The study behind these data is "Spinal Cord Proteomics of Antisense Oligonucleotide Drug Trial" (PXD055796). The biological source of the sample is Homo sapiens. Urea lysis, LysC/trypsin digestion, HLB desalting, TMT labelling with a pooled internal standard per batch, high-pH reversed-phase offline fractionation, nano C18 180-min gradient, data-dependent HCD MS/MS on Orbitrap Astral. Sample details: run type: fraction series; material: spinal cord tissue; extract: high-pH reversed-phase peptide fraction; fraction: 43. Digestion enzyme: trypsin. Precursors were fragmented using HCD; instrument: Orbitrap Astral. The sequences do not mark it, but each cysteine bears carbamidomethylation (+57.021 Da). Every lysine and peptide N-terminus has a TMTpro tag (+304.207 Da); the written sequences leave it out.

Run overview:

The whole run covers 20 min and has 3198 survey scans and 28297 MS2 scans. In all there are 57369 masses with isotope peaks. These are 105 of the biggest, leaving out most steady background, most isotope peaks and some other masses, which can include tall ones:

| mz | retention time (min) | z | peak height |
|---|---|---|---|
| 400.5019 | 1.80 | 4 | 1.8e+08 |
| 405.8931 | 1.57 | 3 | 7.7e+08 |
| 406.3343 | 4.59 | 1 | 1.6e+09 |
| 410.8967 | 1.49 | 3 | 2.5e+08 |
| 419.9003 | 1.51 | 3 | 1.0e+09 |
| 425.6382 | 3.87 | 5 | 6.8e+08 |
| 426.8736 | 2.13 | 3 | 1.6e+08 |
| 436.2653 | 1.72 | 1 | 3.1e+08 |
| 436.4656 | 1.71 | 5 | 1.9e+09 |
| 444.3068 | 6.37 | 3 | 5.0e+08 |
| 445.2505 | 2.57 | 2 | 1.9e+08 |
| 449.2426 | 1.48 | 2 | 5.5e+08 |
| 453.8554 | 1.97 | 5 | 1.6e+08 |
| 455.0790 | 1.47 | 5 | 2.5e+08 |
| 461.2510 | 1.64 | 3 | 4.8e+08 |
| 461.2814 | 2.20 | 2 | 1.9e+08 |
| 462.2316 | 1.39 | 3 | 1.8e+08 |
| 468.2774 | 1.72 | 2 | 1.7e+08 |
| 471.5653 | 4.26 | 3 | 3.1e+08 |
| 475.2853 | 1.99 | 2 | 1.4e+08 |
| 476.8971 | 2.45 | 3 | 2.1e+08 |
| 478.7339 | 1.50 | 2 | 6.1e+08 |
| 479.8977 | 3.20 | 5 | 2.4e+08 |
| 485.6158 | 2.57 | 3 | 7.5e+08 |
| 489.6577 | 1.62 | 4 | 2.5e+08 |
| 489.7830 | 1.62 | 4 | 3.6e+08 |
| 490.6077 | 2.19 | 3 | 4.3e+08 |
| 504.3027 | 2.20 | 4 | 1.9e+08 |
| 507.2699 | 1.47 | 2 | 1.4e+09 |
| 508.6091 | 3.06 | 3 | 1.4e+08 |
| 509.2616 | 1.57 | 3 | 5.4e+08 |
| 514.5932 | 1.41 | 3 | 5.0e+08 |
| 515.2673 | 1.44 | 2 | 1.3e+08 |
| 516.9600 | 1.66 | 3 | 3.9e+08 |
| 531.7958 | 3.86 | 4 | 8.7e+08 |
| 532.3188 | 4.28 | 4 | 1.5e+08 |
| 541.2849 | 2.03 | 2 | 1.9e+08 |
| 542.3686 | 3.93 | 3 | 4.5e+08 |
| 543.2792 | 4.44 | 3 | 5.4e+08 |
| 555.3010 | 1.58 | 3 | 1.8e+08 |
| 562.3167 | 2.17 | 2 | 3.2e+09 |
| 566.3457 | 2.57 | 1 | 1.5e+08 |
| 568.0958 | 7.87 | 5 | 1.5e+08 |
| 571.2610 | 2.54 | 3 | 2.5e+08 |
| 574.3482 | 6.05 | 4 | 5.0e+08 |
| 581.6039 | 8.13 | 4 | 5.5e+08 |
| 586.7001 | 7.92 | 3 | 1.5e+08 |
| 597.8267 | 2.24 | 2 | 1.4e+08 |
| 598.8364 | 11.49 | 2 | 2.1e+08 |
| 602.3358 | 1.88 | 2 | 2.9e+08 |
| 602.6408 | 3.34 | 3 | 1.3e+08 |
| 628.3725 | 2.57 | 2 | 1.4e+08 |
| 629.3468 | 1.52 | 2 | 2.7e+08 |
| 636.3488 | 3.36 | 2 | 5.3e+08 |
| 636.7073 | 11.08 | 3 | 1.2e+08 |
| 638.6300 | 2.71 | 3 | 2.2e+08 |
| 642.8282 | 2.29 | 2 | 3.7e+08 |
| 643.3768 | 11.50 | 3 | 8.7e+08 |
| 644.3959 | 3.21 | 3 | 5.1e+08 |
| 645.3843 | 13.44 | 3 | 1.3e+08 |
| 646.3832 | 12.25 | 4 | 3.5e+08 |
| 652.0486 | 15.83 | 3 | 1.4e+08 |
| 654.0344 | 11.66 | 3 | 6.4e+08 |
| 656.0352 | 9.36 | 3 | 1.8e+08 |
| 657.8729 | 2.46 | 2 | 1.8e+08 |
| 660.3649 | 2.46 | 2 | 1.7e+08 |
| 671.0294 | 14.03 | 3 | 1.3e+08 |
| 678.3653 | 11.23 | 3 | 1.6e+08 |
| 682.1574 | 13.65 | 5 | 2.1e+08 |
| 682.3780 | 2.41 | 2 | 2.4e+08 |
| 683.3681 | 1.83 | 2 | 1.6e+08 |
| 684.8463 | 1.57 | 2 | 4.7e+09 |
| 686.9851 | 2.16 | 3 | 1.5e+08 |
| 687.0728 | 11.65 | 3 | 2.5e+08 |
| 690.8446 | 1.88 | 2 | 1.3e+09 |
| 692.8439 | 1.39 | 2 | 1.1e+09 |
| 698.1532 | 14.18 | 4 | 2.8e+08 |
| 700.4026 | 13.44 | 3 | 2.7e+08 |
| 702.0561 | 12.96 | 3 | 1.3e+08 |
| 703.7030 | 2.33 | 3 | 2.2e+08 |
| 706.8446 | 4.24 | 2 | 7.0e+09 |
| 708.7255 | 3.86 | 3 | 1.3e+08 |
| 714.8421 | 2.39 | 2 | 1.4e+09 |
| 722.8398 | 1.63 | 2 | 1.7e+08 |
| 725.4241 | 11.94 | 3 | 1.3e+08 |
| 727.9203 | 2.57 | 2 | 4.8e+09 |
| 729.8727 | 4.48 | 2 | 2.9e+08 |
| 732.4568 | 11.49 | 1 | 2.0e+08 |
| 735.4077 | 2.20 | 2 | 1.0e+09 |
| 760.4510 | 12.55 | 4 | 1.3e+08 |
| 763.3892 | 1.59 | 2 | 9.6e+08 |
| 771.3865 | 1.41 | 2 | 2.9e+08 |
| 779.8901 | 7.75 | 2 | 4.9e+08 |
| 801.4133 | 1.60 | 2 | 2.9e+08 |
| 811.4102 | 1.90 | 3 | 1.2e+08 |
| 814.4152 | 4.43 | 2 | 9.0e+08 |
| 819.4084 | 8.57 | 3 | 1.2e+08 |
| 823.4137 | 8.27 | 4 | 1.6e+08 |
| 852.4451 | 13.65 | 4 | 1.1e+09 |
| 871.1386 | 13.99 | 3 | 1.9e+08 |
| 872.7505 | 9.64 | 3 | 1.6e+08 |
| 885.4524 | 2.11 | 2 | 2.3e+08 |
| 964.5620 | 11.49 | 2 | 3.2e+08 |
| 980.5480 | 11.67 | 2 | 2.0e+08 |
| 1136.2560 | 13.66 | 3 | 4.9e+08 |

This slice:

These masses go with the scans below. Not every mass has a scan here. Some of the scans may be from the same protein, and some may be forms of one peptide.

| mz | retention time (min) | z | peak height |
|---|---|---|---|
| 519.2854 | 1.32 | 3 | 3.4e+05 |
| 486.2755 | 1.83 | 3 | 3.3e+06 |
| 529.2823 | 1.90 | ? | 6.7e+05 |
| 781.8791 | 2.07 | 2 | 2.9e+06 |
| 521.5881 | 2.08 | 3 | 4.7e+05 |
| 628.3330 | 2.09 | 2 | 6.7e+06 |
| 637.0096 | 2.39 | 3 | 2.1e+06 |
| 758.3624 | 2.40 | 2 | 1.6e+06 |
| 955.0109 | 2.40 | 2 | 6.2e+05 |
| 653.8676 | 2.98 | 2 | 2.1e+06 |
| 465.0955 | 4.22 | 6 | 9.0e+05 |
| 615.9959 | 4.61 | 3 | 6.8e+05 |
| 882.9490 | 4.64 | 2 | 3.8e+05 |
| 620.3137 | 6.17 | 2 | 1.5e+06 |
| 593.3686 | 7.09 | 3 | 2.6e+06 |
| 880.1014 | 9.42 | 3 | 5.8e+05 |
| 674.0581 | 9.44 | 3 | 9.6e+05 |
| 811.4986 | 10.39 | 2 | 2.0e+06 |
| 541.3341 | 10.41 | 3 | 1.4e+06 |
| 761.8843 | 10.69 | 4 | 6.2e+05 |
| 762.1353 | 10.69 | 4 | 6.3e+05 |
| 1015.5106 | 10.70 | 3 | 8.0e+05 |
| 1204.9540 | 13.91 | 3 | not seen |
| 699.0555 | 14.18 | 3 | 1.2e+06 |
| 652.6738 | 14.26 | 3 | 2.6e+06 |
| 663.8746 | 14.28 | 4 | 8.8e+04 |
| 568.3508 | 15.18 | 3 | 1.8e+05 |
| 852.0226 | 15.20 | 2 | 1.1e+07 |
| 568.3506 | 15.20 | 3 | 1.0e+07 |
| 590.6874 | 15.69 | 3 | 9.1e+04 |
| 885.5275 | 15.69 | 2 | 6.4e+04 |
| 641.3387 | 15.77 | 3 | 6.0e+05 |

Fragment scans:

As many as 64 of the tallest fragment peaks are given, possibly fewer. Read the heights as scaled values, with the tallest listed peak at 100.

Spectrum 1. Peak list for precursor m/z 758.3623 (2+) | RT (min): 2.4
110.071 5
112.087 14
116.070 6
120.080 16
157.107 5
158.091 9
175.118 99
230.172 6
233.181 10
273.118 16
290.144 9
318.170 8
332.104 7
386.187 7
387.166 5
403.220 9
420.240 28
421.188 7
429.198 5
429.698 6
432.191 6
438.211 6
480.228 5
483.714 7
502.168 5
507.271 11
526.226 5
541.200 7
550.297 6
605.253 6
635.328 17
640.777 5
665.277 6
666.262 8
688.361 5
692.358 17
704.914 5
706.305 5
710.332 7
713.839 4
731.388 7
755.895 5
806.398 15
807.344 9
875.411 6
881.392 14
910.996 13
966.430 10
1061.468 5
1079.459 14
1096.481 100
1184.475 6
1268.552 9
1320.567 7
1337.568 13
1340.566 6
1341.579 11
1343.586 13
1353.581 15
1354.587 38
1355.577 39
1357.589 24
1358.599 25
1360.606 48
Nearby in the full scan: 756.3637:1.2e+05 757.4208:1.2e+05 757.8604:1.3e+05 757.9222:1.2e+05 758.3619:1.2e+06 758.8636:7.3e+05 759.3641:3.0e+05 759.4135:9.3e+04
Peak labels:
175.118 → y1 +R
290.144 → y2 +D
550.297 → y4 +FI
710.332 → y5 +C
881.392 → y7 +GN
1096.481 → y9 +SQ
420.240 → b1 +D
507.271 → b2 +S
635.328 → b3 +Q
692.358 → b4 +G
806.398 → b5 +N
966.430 → b6 +C
157.107 → y1-H2O
158.091 → y1-NH3
273.118 → y2-NH3
807.344 → y6-NH3
432.191 → y7-H2O^2+
1079.459 → y9-NH3
332.104 → internal GNC
421.188 → internal CFI
112.087 → immonium R-NH3
120.080 → immonium F
Rank 1: DSQGNCFIDR
ID confidence: 0.99
Protein: BTB/POZ domain-containing protein KCTD21 (KCTD21, Q4G0X4)

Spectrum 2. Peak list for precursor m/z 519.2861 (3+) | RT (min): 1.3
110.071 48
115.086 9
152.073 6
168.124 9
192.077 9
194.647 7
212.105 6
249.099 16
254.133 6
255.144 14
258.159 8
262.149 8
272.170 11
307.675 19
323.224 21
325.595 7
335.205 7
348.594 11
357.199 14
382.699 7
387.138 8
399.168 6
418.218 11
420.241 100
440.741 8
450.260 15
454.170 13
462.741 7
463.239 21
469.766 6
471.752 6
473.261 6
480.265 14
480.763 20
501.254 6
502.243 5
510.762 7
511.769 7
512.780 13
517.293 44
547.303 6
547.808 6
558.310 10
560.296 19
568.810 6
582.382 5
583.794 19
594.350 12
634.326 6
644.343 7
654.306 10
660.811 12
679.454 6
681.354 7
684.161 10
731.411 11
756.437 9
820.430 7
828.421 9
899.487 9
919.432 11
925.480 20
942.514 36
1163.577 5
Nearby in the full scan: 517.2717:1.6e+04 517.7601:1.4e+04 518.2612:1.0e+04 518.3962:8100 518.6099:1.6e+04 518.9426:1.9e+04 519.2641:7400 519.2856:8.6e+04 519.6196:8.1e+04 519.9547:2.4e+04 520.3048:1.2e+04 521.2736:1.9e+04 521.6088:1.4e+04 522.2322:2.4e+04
Peak labels:
272.170 → y2 +PR
480.265 → y4 +AH
471.752 → y8^2+
568.810 → y10^2+ +PP
420.241 → b1 +D
517.293 → b2 +P
255.144 → y2-NH3
463.239 → y4-NH3
828.421 → y7-NH3
925.480 → y8-NH3
511.769 → y9-NH3^2+
560.296 → y10-NH3^2+
634.326 → b9-NH3^2+
110.071 → immonium H
Rank 1: DPPPAHR[Deamidated]AHPR
ID confidence: 0.60
Protein: Mitochondrial carrier homolog 1 (MTCH1, Q9NZJ7), if the peptide is right

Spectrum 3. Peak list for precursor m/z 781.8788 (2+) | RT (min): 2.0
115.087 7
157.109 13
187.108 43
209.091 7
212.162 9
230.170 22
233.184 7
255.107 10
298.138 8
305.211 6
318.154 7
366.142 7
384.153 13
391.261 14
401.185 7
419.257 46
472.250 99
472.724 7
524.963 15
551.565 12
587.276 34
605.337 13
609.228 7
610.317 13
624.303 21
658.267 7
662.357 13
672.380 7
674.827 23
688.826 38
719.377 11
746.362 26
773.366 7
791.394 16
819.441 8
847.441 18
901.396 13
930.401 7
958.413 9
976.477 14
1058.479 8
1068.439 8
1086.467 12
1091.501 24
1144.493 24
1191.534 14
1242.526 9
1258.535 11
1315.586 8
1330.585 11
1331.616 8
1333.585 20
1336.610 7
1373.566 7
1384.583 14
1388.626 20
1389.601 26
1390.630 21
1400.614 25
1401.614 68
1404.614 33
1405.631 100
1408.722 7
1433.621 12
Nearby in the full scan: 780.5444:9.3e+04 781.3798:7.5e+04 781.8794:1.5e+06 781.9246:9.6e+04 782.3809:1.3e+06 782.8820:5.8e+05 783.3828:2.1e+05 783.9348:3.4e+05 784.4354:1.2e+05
Peak labels:
187.108 → y2 +PA
472.250 → y4 +RE
587.276 → y5 +D
901.396 → y8 +GQE
958.413 → y9 +G
1144.493 → y10 +W
419.257 → b1 +N
605.337 → b2 +W
662.357 → b3 +G
719.377 → b4 +G
847.441 → b5 +Q
976.477 → b6 +E
1091.501 → b7 +D
624.303 → b8^2+ +R
688.826 → b9^2+ +E
298.138 → y3-H2O
391.261 → a1
819.441 → a5
773.366 → parent-NH3^2+
305.211 → tag ion
Rank 1: NWGGQEDREPA
ID confidence: 0.99
Protein: Pre-B-cell leukemia transcription factor-interacting protein 1 (PBXIP1, Q96AQ6)

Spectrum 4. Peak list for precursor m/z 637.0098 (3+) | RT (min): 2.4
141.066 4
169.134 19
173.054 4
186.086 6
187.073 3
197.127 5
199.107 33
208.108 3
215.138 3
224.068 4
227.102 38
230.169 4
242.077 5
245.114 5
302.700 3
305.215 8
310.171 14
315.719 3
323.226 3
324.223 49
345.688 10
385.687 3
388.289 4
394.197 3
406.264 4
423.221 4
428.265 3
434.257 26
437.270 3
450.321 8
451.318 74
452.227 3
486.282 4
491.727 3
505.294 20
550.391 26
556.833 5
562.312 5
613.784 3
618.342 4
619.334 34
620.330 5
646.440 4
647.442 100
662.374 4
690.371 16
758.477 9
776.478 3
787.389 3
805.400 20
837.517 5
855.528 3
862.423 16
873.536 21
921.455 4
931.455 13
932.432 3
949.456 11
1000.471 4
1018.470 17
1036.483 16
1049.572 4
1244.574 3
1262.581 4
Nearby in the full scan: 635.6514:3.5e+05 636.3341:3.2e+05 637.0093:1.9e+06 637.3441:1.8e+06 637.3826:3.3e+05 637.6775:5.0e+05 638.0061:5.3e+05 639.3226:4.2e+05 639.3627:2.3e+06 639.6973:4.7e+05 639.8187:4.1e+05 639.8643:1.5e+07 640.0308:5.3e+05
Peak labels:
451.318 → y1 +K
550.391 → y2 +V
647.442 → y3 +P
324.223 → y3^2+
776.478 → y4 +E
873.536 → y5 +P
437.270 → y5^2+
434.257 → b1 +E
505.294 → b2 +A
619.334 → b3 +N
690.371 → b4 +A
805.400 → b5 +N[Deamidated]
862.423 → b6 +G
949.456 → b7 +S
1036.483 → b8 +S
1262.581 → b10 +PE
758.477 → y4-H2O
855.528 → y5-H2O
428.265 → y5-H2O^2+
787.389 → b5-H2O
931.455 → b7-H2O
932.432 → b7-NH3
1018.470 → b8-H2O
1244.574 → b10-H2O
406.264 → a1
921.455 → a7
169.134 → internal PV-CO
173.054 → internal N[Deamidated]G
186.086 → internal AN
187.073 → internal AN[Deamidated]
197.127 → internal PV
199.107 → internal PE-CO
227.102 → internal PE
423.221 → internal PEPV
305.215 → tag ion
Rank 1: EANAN[Deamidated]GSSPEPVK
ID confidence: 0.99
Protein: MAP7 domain-containing protein 1 (MAP7D1, Q3KQU3)

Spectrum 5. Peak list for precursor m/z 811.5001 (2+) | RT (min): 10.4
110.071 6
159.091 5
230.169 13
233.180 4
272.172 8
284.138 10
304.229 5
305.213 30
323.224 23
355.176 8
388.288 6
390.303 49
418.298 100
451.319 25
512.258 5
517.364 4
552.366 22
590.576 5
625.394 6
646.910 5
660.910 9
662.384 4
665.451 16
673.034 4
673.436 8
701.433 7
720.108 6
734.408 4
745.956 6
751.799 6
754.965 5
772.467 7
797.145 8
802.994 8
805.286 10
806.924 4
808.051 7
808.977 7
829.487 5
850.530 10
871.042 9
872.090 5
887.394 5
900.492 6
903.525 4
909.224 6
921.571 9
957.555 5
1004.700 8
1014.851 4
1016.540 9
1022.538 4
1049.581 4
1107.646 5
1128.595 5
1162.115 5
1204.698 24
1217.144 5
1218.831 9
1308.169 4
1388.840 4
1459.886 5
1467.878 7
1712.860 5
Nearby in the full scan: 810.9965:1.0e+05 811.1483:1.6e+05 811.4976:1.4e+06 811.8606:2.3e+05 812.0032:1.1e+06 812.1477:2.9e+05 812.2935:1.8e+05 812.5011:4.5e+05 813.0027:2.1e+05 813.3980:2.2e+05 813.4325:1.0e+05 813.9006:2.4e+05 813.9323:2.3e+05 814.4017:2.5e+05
Peak labels:
451.319 → y1 +K
552.366 → y2 +T
665.451 → y3 +L
850.530 → y5 +GQ
921.571 → y6 +A
1107.646 → y7 +W
1204.698 → y8 +P
418.298 → b1 +L
701.433 → b3 +PW
772.467 → b4 +A
829.487 → b5 +G
957.555 → b6 +Q
390.303 → a1
673.436 → a3
284.138 → internal PW
355.176 → internal PWA
159.091 → immonium W
305.213 → tag ion
Rank 1: LPWAGQLTK
ID confidence: 0.99
Protein: Pre-B-cell leukemia transcription factor-interacting protein 1 (PBXIP1, Q96AQ6)

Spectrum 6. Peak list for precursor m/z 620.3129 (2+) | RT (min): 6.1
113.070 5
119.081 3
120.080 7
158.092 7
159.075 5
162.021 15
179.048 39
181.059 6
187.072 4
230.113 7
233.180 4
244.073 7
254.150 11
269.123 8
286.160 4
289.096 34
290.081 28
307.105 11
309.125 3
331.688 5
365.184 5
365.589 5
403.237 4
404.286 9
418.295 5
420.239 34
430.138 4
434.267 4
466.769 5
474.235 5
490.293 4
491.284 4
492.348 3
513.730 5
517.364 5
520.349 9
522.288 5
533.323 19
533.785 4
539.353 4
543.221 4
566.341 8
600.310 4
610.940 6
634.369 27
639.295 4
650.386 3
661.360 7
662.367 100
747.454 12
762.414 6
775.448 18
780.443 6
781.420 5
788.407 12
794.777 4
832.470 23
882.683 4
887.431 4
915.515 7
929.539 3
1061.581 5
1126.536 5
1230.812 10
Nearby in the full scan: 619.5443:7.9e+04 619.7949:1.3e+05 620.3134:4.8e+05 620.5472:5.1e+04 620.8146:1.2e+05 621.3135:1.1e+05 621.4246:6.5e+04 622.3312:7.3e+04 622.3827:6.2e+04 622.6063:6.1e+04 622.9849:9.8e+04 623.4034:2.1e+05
Peak labels:
179.048 → y1 +C
307.105 → y2 +Q
420.239 → b1 +D
533.323 → b2 +L
662.367 → b3 +E
775.448 → b4 +L
832.470 → b5 +G
1061.581 → b7 +TQ
289.096 → y2-H2O
290.081 → y2-NH3
915.515 → b6-H2O
634.369 → a3
747.454 → a4
159.075 → internal GT
230.113 → internal TQ
Rank 1: DLELGTQC
ID confidence: 0.99
Protein: Sodium- and chloride-dependent glycine transporter 2 (SLC6A5, Q9Y345)

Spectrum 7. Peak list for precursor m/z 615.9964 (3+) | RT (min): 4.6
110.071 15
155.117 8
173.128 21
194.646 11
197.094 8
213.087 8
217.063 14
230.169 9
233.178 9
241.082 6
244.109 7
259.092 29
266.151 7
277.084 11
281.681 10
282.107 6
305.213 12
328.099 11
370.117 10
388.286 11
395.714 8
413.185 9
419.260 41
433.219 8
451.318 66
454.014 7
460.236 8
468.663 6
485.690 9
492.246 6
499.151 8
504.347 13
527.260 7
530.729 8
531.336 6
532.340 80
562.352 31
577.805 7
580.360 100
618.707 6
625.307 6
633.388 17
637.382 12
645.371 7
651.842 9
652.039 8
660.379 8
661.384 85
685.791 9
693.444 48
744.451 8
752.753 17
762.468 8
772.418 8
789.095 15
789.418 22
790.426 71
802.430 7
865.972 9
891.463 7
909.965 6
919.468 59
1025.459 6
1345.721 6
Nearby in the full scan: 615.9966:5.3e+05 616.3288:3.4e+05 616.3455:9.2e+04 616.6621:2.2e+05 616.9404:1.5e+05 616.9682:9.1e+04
Peak labels:
451.318 → y1 +K
580.360 → y2 +E
693.444 → y3 +L
419.260 → b1 +N
532.340 → b2 +L
661.384 → b3 +E
790.426 → b4 +E
919.468 → b5 +E
562.352 → y2-H2O
281.681 → y2-H2O^2+
762.468 → y4-H2O
772.418 → b4-H2O
504.347 → a2
633.388 → a3
241.082 → internal EE-H2O
259.092 → internal EE
277.084 → internal EM[Oxidation]
305.213 → tag ion
Rank 1: NLEEEM[Oxidation]SLEK
ID confidence: 0.99
Protein: Synaptojanin-1 (SYNJ1, O43426)

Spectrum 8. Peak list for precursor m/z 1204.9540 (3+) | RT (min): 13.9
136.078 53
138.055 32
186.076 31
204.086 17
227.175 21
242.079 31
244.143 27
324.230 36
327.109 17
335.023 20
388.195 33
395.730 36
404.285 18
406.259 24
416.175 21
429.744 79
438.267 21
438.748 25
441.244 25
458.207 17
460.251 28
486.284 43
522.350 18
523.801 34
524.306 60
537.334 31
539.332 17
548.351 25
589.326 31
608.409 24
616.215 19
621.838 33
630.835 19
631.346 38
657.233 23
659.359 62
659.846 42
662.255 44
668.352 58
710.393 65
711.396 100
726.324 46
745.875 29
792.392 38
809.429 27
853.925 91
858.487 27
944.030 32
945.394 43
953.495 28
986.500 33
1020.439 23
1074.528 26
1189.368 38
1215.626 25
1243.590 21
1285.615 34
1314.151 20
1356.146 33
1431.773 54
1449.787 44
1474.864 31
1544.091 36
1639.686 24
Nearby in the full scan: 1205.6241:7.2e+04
Peak labels:
809.429 → y7
953.495 → y9 +GS
1285.615 → y12 +CAT
438.748 → b5^2+
523.801 → b7^2+ +LG
589.326 → b8^2+ +M
668.352 → b10^2+ +TG
792.392 → y7-NH3
858.487 → b5-H2O
429.744 → b5-H2O^2+
486.284 → b6-H2O^2+
630.835 → b9-H2O^2+
659.359 → b10-H2O^2+
324.230 → internal IPI
441.244 → internal INVN
136.078 → immonium Y
524.306 → b7^2+ isotope
Rank 1: AIYHSLGMTGIPIINVNNNCATGSTALFMAR picked at isotope +1
ID confidence: 0.60
Protein: Sterol carrier protein 2 (SCP2, P22307), if the peptide is right

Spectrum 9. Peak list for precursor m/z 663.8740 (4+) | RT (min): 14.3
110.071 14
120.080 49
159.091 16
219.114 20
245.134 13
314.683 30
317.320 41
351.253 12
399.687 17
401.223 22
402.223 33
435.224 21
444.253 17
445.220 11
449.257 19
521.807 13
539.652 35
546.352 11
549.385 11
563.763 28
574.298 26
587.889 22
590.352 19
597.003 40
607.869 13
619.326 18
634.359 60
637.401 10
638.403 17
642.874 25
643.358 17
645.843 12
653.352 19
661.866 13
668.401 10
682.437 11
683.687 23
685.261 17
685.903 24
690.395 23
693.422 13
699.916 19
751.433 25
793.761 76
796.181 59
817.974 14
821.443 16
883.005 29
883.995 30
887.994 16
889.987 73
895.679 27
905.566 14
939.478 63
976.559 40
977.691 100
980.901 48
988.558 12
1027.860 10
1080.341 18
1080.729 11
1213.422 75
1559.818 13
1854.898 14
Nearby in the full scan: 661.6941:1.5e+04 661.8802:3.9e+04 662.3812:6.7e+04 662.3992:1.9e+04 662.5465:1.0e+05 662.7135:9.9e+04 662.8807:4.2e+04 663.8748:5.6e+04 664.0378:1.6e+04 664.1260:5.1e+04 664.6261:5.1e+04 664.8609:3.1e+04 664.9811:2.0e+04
Peak labels:
637.401 → y2 +WK
751.433 → y3 +N
546.352 → b2 +QL
693.422 → b3 +F
444.253 → b5^2+ +HG
988.558 → b6 +T
643.358 → b9^2+ +PVT
821.443 → b12^2+ +IEN
619.326 → y7-NH3^2+
634.359 → b9-H2O^2+
110.071 → immonium H
120.080 → immonium F
159.091 → immonium W
Rank 1: QLFHGTPVTIENFLNWK
ID confidence: 0.99
Protein: RWD domain-containing protein 1 (RWDD1, Q9H446)

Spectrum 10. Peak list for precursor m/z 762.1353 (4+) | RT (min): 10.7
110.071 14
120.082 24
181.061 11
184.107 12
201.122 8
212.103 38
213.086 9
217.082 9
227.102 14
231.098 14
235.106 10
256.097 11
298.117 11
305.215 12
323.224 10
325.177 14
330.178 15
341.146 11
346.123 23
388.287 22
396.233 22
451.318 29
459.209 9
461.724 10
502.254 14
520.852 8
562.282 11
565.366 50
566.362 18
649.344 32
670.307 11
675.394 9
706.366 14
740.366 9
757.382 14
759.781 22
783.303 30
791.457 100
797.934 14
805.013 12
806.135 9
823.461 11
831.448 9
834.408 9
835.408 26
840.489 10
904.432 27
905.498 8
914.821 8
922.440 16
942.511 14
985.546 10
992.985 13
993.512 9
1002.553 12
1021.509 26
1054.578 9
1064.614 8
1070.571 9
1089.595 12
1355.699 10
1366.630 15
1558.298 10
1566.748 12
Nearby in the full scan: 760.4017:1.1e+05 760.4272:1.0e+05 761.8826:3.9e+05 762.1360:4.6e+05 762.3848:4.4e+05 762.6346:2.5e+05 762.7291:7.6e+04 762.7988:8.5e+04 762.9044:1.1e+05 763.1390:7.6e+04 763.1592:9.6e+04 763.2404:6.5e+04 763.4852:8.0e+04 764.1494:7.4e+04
Peak labels:
451.318 → y1 +K
565.366 → y2 +N
791.457 → y4 +PE
396.233 → y4^2+
905.498 → y5 +N
1002.553 → y6 +P
1089.595 → y7 +S
649.344 → b3 +SQE
706.366 → b4 +G
835.408 → b5 +E
922.440 → b6 +S
1021.509 → b7 +V
1366.630 → b10 +TED
1566.748 → b12 +IS
904.432 → b6-H2O
993.512 → a7
757.382 → parent-H2O^4+
184.107 → internal PN-CO
201.122 → internal VT
212.103 → internal PN
213.086 → internal TE-H2O
217.082 → internal ES
227.102 → internal PE
231.098 → internal TE
235.106 → internal SF
341.146 → internal NPE
346.123 → internal TED
459.209 → internal TEDI
120.082 → immonium F
305.215 → tag ion
Rank 1: SQEGESVTEDISFLESPNPENK picked at isotope +1
ID confidence: 0.99
Protein: Protein sel-1 homolog 1 (SEL1L, Q9UBV2)

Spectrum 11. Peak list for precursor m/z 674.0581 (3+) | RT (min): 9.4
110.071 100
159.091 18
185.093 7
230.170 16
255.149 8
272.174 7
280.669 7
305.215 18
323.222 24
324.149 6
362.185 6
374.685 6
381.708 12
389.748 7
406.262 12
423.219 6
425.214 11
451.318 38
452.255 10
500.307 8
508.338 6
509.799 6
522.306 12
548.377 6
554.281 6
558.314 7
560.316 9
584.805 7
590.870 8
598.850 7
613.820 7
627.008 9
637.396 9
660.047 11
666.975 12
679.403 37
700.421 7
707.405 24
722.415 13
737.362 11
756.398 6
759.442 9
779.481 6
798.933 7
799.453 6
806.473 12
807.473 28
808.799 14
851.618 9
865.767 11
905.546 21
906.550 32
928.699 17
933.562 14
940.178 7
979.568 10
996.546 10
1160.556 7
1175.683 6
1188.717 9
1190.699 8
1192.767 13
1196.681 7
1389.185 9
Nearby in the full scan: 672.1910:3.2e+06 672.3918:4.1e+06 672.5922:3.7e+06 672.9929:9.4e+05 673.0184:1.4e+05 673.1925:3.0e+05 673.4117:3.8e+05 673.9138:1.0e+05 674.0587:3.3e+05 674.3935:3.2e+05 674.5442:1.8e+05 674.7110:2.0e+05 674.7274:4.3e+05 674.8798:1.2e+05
Peak labels:
451.318 → y1 +K
679.403 → y3 +NN
558.314 → y6^2+ +HWL
406.262 → b1 +T
707.405 → b4 +GPF
806.473 → b5 +V
905.546 → b6 +V
722.415 → y9-NH3^2+
799.453 → y11-NH3^2+
110.071 → immonium H
159.091 → immonium W
305.215 → tag ion
Rank 1: TGPFVVHWLNNK
ID confidence: 0.98
Protein: DmX-like protein 1 (DMXL1, Q9Y485)

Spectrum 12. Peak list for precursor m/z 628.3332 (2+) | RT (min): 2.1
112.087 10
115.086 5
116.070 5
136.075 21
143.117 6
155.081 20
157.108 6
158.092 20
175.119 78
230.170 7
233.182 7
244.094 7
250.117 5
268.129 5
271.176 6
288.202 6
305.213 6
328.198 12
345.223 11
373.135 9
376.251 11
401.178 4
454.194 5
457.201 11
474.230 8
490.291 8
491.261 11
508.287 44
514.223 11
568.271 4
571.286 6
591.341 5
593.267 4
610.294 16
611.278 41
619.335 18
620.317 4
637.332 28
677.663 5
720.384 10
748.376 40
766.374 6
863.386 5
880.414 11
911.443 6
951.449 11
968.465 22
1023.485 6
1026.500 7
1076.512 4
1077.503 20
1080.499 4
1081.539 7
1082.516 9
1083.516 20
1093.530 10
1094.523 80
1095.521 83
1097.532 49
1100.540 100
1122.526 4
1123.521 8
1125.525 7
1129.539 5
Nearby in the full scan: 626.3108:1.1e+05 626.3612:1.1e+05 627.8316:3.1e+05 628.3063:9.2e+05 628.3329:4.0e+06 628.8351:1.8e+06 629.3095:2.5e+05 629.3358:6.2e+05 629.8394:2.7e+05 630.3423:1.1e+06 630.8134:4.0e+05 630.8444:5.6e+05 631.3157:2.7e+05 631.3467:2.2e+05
Peak labels:
175.119 → y1 +R
288.202 → y2 +L
345.223 → y3 +G
508.287 → y4 +Y
637.332 → y5 +E
766.374 → y6 +E
880.414 → y7 +N
376.251 → b1 +A
490.291 → b2 +N
619.335 → b3 +E
748.376 → b4 +E
911.443 → b5 +Y
968.465 → b6 +G
1081.539 → b7 +L
157.108 → y1-H2O
158.092 → y1-NH3
271.176 → y2-NH3
328.198 → y3-NH3
491.261 → y4-NH3
863.386 → y7-NH3
591.341 → a3
720.384 → a4
373.135 → internal NEE
112.087 → immonium R-NH3
136.075 → immonium Y
305.213 → tag ion
Rank 1: ANEEYGLR
ID confidence: 0.99
Protein: Tight junction protein 2 (TJP2, Q9UDY2)

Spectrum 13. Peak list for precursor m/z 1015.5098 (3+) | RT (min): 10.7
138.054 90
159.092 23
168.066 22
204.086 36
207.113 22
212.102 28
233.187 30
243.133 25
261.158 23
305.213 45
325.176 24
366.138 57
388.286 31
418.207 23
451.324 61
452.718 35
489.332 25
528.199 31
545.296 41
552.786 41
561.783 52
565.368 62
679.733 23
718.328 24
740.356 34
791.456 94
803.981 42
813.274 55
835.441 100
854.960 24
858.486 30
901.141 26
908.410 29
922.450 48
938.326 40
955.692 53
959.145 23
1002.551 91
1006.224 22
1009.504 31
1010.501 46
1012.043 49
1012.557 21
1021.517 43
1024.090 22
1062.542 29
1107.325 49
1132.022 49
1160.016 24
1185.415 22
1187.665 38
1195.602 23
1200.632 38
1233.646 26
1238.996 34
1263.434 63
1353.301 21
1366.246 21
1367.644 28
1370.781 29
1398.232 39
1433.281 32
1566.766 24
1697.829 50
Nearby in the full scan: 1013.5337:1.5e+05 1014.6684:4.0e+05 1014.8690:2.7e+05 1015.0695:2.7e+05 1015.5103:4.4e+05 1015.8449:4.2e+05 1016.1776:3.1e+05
Peak labels:
451.324 → y1 +K
565.368 → y2 +N
791.456 → y4 +PE
1002.551 → y6 +PN
545.296 → y7^2+ +S
922.450 → b6
1021.517 → b7 +V
1566.766 → b12
1200.632 → y8-H2O
1009.504 → parent-H2O^3+
305.213 → tag ion
Rank 1: SQEGESVTEDISFLESPNPENK
ID confidence: 0.90
Protein: Protein sel-1 homolog 1 (SEL1L, Q9UBV2)

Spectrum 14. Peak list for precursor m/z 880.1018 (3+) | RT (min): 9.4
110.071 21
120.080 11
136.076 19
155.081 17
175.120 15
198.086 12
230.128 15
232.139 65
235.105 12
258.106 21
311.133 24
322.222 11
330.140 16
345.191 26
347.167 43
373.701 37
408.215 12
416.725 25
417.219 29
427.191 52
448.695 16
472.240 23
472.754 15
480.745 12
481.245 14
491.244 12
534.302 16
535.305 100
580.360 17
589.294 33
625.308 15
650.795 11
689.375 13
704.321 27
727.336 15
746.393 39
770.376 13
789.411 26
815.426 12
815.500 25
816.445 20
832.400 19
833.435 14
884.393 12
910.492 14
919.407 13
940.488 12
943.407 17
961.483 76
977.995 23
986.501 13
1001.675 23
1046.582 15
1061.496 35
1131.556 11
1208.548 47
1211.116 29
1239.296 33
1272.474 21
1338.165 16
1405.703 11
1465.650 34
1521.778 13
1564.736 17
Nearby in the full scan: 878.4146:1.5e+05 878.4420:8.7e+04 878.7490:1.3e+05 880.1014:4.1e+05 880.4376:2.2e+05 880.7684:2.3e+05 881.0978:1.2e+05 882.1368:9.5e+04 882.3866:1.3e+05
Peak labels:
175.120 → y1 +R
232.139 → y2 +G
347.167 → y3 +D
589.294 → y5 +LE
704.321 → y6 +D
1061.496 → y9 +TQQ
1208.548 → y10 +F
1465.650 → y12 +EQ
1564.736 → y13 +V
535.305 → b2 +TE
689.375 → b4 +PG
746.393 → b5 +G
833.435 → b6 +S
961.483 → b7 +Q
330.140 → y3-NH3
943.407 → y8-NH3
815.426 → b6-H2O
155.081 → internal PG
258.106 → internal EQ
427.191 → internal PGGSQ
120.080 → immonium F
Rank 1: TEPGGSQLVEQFTQQDLEDGR
ID confidence: 0.99
Protein: Chondroitin sulfate proteoglycan 4 (CSPG4, Q6UVK1)

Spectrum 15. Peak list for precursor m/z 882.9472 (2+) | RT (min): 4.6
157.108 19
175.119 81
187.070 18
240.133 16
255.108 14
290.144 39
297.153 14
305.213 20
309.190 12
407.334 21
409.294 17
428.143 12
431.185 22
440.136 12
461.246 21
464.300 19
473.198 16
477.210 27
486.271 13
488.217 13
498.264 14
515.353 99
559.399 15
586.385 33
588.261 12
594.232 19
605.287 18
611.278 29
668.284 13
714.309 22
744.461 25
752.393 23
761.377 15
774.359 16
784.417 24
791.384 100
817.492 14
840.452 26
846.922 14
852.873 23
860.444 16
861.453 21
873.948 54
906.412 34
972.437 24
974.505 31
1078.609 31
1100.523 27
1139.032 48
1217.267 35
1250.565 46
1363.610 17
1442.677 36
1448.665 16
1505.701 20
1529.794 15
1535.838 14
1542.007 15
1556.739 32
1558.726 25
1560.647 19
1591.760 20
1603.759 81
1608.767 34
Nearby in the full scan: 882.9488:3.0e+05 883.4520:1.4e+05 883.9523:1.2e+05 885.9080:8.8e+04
Peak labels:
175.119 → y1 +R
290.144 → y2 +D
605.287 → y5 +VSE
791.384 → y7 +SV
906.412 → y8 +D
1363.610 → y13
515.353 → b2 +PL
586.385 → b3 +A
744.461 → b5 +GT
974.505 → b7 +DD
157.108 → y1-H2O
588.261 → y5-NH3
774.359 → y7-NH3
873.948 → parent-H2O^2+
305.213 → tag ion
Rank 1: PLAGTDDSVVSEDR
ID confidence: 0.99
Protein: Zinc transporter ZIP10 (SLC39A10, Q9ULF5)

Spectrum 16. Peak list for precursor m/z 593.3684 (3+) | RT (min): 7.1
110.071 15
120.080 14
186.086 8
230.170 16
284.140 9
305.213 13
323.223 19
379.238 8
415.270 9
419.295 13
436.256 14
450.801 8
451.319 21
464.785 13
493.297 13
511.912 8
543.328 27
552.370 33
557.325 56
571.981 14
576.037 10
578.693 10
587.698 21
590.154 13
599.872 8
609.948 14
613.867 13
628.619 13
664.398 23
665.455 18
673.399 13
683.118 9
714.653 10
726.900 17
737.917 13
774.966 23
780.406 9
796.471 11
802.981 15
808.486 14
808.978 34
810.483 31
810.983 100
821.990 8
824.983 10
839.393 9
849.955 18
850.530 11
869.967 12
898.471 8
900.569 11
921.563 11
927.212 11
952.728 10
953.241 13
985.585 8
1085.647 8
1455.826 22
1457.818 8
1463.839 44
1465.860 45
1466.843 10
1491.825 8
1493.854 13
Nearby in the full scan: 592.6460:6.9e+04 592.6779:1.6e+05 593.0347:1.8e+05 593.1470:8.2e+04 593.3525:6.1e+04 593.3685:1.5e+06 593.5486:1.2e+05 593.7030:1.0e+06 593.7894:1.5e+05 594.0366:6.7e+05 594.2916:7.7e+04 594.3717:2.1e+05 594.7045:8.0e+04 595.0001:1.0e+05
Compared with scan 5, this peptide measures about 156.10 Da heavier. The peaks in common include scan 5's y1, y2, y3, y5 and y6. Shifted by that mass: scan 5's b5 to 985.585 (b6 here).
Peak labels:
451.319 → y1 +K
552.370 → y2 +T
665.455 → y3 +L
850.530 → y5 +GQ
921.563 → y6 +A
464.785 → b5^2+
985.585 → b6 +G
493.297 → b6^2+
557.325 → b7^2+ +Q
613.867 → b8^2+ +L
664.398 → b9^2+ +T
587.698 → parent-NH3^3+
305.213 → tag ion
Rank 1: RLPWAGQLTK
ID confidence: 0.99
Protein: Pre-B-cell leukemia transcription factor-interacting protein 1 (PBXIP1, Q96AQ6)

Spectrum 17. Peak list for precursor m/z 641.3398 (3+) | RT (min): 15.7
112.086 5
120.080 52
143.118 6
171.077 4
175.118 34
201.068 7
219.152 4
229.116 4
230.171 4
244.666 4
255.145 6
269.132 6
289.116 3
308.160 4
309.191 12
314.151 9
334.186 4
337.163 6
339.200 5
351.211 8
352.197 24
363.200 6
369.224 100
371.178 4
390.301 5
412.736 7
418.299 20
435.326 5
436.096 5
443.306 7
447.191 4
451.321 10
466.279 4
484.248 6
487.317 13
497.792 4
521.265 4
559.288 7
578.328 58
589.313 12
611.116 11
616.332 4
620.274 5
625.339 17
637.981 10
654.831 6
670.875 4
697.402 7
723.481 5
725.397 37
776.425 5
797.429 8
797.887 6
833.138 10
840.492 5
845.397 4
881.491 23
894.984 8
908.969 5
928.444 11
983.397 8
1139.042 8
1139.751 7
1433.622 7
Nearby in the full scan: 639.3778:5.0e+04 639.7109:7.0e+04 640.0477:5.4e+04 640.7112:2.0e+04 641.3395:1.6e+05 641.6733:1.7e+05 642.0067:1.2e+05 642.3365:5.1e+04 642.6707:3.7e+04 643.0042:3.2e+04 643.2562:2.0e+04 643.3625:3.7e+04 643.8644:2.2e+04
Peak labels:
175.118 → y1 +R
369.224 → y3 +PP
484.248 → y4 +D
928.444 → y8
521.265 → y9^2+ +L
418.299 → b1 +L
578.328 → b2 +C
725.397 → b3 +F
881.491 → b5 +VG
255.145 → y2-NH3
351.211 → y3-H2O
352.197 → y3-NH3
390.301 → a1
697.402 → a3
201.068 → internal MS[Dehydrated]
229.116 → internal ID
314.151 → internal LMS[Dehydrated]
112.086 → immonium R-NH3
120.080 → immonium F
Rank 1: LCFVGLMS[Dehydrated]MIDPPR
ID confidence: 0.70
Protein: Sodium/potassium-transporting ATPase subunit alpha-2 (ATP1A2, P50993) (or a close relative), if the peptide is right

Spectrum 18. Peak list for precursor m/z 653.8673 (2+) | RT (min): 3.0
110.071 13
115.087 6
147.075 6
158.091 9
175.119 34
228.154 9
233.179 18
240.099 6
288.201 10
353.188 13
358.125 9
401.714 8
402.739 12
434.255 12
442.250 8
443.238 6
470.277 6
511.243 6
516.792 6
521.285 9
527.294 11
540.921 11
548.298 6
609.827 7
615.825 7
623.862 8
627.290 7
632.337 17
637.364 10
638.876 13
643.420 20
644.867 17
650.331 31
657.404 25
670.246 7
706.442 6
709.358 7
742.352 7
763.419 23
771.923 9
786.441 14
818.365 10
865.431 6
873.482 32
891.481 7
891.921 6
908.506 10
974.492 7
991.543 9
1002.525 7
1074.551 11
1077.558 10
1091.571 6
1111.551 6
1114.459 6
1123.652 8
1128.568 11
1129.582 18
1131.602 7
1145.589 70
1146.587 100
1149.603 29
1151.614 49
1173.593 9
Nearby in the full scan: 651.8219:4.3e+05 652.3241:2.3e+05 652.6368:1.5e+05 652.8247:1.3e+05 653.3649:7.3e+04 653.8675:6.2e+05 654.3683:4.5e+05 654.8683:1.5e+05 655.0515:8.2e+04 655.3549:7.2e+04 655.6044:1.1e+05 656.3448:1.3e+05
Peak labels:
175.119 → y1 +R
288.201 → y2 +L
657.404 → y5 +LQQ
786.441 → y6 +E
873.482 → y7 +S
434.255 → b1 +E
521.285 → b2 +S
650.331 → b3 +E
763.419 → b4 +L
891.481 → b5 +Q
158.091 → y1-NH3
527.294 → y4-NH3
1002.525 → b6-NH3
644.867 → parent-H2O^2+
Rank 1: ESELQQLR
ID confidence: 0.99
Protein: Pre-B-cell leukemia transcription factor-interacting protein 1 (PBXIP1, Q96AQ6)

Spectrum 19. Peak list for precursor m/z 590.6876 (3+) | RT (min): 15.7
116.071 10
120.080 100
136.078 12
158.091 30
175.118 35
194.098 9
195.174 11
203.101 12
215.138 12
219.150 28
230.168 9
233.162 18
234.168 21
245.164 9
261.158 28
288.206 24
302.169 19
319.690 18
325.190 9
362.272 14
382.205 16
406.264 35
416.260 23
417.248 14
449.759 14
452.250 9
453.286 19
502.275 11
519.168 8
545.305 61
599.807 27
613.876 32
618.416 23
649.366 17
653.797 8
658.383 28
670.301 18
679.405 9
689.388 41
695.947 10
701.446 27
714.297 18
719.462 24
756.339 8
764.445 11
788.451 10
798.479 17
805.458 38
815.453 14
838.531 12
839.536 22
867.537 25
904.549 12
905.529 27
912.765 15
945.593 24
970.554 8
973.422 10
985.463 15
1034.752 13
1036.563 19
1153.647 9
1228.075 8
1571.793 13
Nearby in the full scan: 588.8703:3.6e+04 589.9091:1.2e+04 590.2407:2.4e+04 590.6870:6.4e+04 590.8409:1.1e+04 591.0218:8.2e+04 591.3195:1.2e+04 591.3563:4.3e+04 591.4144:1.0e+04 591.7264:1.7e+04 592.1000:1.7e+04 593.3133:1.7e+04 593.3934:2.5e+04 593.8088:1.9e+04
Peak labels:
175.118 → y1 +R
288.206 → y2 +L
416.260 → y3 +Q
545.305 → y4 +E
658.383 → y5 +L
805.458 → y6 +F
406.264 → b1 +T
618.416 → b3 +VL
719.462 → b4 +T
158.091 → y1-NH3
701.446 → b4-H2O
120.080 → immonium F
Rank 1: TVLTFVFLEQLR
ID confidence: 0.99
Protein: Mitochondrial dicarboxylate carrier (SLC25A10, Q9UBX3)

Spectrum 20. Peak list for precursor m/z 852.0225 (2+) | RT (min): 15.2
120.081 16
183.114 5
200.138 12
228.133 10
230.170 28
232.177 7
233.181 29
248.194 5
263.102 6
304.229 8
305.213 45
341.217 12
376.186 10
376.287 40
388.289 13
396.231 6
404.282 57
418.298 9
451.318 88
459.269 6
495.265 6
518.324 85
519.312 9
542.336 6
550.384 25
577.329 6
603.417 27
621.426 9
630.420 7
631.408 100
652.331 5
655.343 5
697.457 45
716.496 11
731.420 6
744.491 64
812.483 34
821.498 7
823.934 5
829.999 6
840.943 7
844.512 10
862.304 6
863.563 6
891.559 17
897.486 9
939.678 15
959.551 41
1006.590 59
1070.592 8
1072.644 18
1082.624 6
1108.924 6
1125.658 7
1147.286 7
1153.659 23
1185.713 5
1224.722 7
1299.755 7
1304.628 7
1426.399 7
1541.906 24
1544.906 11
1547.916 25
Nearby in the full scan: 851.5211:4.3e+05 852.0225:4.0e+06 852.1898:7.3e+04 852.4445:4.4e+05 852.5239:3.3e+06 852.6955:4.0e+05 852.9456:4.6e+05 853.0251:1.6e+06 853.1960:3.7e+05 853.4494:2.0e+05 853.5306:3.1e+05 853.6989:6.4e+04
Peak labels:
451.318 → y1 +K
550.384 → y2 +V
697.457 → y3 +F
812.483 → y4 +D
959.551 → y5 +F
1072.644 → y6 +L
1185.713 → y7 +I
1299.755 → y8 +N
404.282 → b1 +V
518.324 → b2 +N
631.408 → b3 +I
744.491 → b4 +L
891.559 → b5 +F
1006.590 → b6 +D
1153.659 → b7 +F
376.287 → a1
603.417 → a3
716.496 → a4
863.563 → a5
1125.658 → a7
200.138 → internal NI-CO
228.133 → internal NI
263.102 → internal FD
341.217 → internal NIL
376.186 → internal LFD
120.081 → immonium F
305.213 → tag ion
Rank 1: VNILFDFVK
ID confidence: 0.99
Protein: Eukaryotic translation initiation factor 5 (EIF5, P55010)

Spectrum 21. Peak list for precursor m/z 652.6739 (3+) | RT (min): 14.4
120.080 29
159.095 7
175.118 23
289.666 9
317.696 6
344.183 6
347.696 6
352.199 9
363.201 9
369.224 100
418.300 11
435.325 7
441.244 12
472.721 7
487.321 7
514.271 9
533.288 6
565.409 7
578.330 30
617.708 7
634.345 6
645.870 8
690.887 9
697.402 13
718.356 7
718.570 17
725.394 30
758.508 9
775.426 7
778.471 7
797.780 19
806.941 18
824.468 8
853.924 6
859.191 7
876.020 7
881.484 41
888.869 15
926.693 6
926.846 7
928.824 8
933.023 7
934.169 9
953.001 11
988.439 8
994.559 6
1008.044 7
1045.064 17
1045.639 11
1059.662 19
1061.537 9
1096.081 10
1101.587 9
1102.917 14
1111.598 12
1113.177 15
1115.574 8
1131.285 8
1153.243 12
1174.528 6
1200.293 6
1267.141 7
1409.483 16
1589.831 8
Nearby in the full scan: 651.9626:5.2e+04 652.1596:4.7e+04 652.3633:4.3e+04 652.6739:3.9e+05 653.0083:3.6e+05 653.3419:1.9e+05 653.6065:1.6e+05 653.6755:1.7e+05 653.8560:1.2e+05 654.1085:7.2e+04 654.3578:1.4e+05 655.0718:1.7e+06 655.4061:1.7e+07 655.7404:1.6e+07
Peak labels:
175.118 → y1 +R
369.224 → y3 +PP
418.300 → b1 +L
578.330 → b2 +C
725.394 → b3 +F
824.468 → b4 +V
881.484 → b5 +G
994.559 → b6 +L
352.199 → y3-NH3
472.721 → y8-H2O^2+
697.402 → a3
120.080 → immonium F
Rank 1: LCFVGLMSM[Oxidation]IDPPR
ID confidence: 0.55
Competing matches: LCFVGLM[Oxidation]SMIDPPR, probability 0.45
Protein: Sodium/potassium-transporting ATPase subunit alpha-2 (ATP1A2, P50993) (or a close relative)

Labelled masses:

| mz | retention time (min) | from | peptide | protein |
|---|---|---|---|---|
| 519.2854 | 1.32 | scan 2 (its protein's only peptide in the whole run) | DPPPAHR[Deamidated]AHPR (uncertain) | MTCH1, if the peptide is right (rests on one peptide) |
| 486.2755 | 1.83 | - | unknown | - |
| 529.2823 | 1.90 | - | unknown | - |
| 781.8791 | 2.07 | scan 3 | NWGGQEDREPA | PBXIP1 |
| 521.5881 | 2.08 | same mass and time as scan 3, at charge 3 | NWGGQEDREPA | PBXIP1 |
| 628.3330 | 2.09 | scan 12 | ANEEYGLR | TJP2 |
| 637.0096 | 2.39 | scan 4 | EANAN[Deamidated]GSSPEPVK | MAP7D1 |
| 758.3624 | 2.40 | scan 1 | DSQGNCFIDR | KCTD21 |
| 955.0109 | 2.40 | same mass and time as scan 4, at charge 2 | EANAN[Deamidated]GSSPEPVK | MAP7D1 |
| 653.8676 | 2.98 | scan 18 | ESELQQLR | PBXIP1 |
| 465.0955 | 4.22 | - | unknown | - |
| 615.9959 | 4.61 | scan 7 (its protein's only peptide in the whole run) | NLEEEM[Oxidation]SLEK | SYNJ1 (rests on one peptide) |
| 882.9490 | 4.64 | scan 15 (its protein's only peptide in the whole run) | PLAGTDDSVVSEDR | SLC39A10 (rests on one peptide) |
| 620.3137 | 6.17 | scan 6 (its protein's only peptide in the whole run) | DLELGTQC | SLC6A5 (rests on one peptide) |
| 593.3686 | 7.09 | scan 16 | RLPWAGQLTK | PBXIP1 |
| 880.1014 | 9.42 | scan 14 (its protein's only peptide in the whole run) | TEPGGSQLVEQFTQQDLEDGR | CSPG4 (rests on one peptide) |
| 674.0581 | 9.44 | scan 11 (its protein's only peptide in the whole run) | TGPFVVHWLNNK | DMXL1 (rests on one peptide) |
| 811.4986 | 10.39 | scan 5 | LPWAGQLTK | PBXIP1 |
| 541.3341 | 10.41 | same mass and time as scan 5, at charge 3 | LPWAGQLTK | PBXIP1 |
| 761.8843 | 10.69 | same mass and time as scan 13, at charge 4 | SQEGESVTEDISFLESPNPENK | SEL1L |
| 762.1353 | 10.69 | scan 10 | SQEGESVTEDISFLESPNPENK picked at isotope +1 | SEL1L |
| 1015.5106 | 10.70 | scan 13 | SQEGESVTEDISFLESPNPENK | SEL1L |
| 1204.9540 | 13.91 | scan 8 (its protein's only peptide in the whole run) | AIYHSLGMTGIPIINVNNNCATGSTALFMAR picked at isotope +1 (uncertain) | SCP2, if the peptide is right (rests on one peptide) |
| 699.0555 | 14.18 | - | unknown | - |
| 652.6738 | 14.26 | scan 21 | LCFVGLMSM[Oxidation]IDPPR (site uncertain) | ATP1A2 (or a close relative) |
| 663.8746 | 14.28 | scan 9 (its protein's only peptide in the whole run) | QLFHGTPVTIENFLNWK | RWDD1 (rests on one peptide) |
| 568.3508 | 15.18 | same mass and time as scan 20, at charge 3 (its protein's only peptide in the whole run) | VNILFDFVK | EIF5 (rests on one peptide) |
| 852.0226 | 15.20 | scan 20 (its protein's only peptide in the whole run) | VNILFDFVK | EIF5 (rests on one peptide) |
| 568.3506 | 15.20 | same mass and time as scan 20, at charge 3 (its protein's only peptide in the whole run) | VNILFDFVK | EIF5 (rests on one peptide) |
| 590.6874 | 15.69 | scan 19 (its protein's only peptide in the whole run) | TVLTFVFLEQLR | SLC25A10 (rests on one peptide) |
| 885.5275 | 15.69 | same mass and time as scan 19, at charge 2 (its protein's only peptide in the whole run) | TVLTFVFLEQLR | SLC25A10 (rests on one peptide) |
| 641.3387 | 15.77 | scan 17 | LCFVGLMS[Dehydrated]MIDPPR (uncertain) | ATP1A2 (or a close relative), if the peptide is right |

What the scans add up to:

- Scans 3, 5, 16 and 18: 4 peptides of Pre-B-cell leukemia transcription factor-interacting protein 1 (PBXIP1, Q96AQ6). These scans cover residues 328-335, 504-514 and 625-634 of its 731 residues.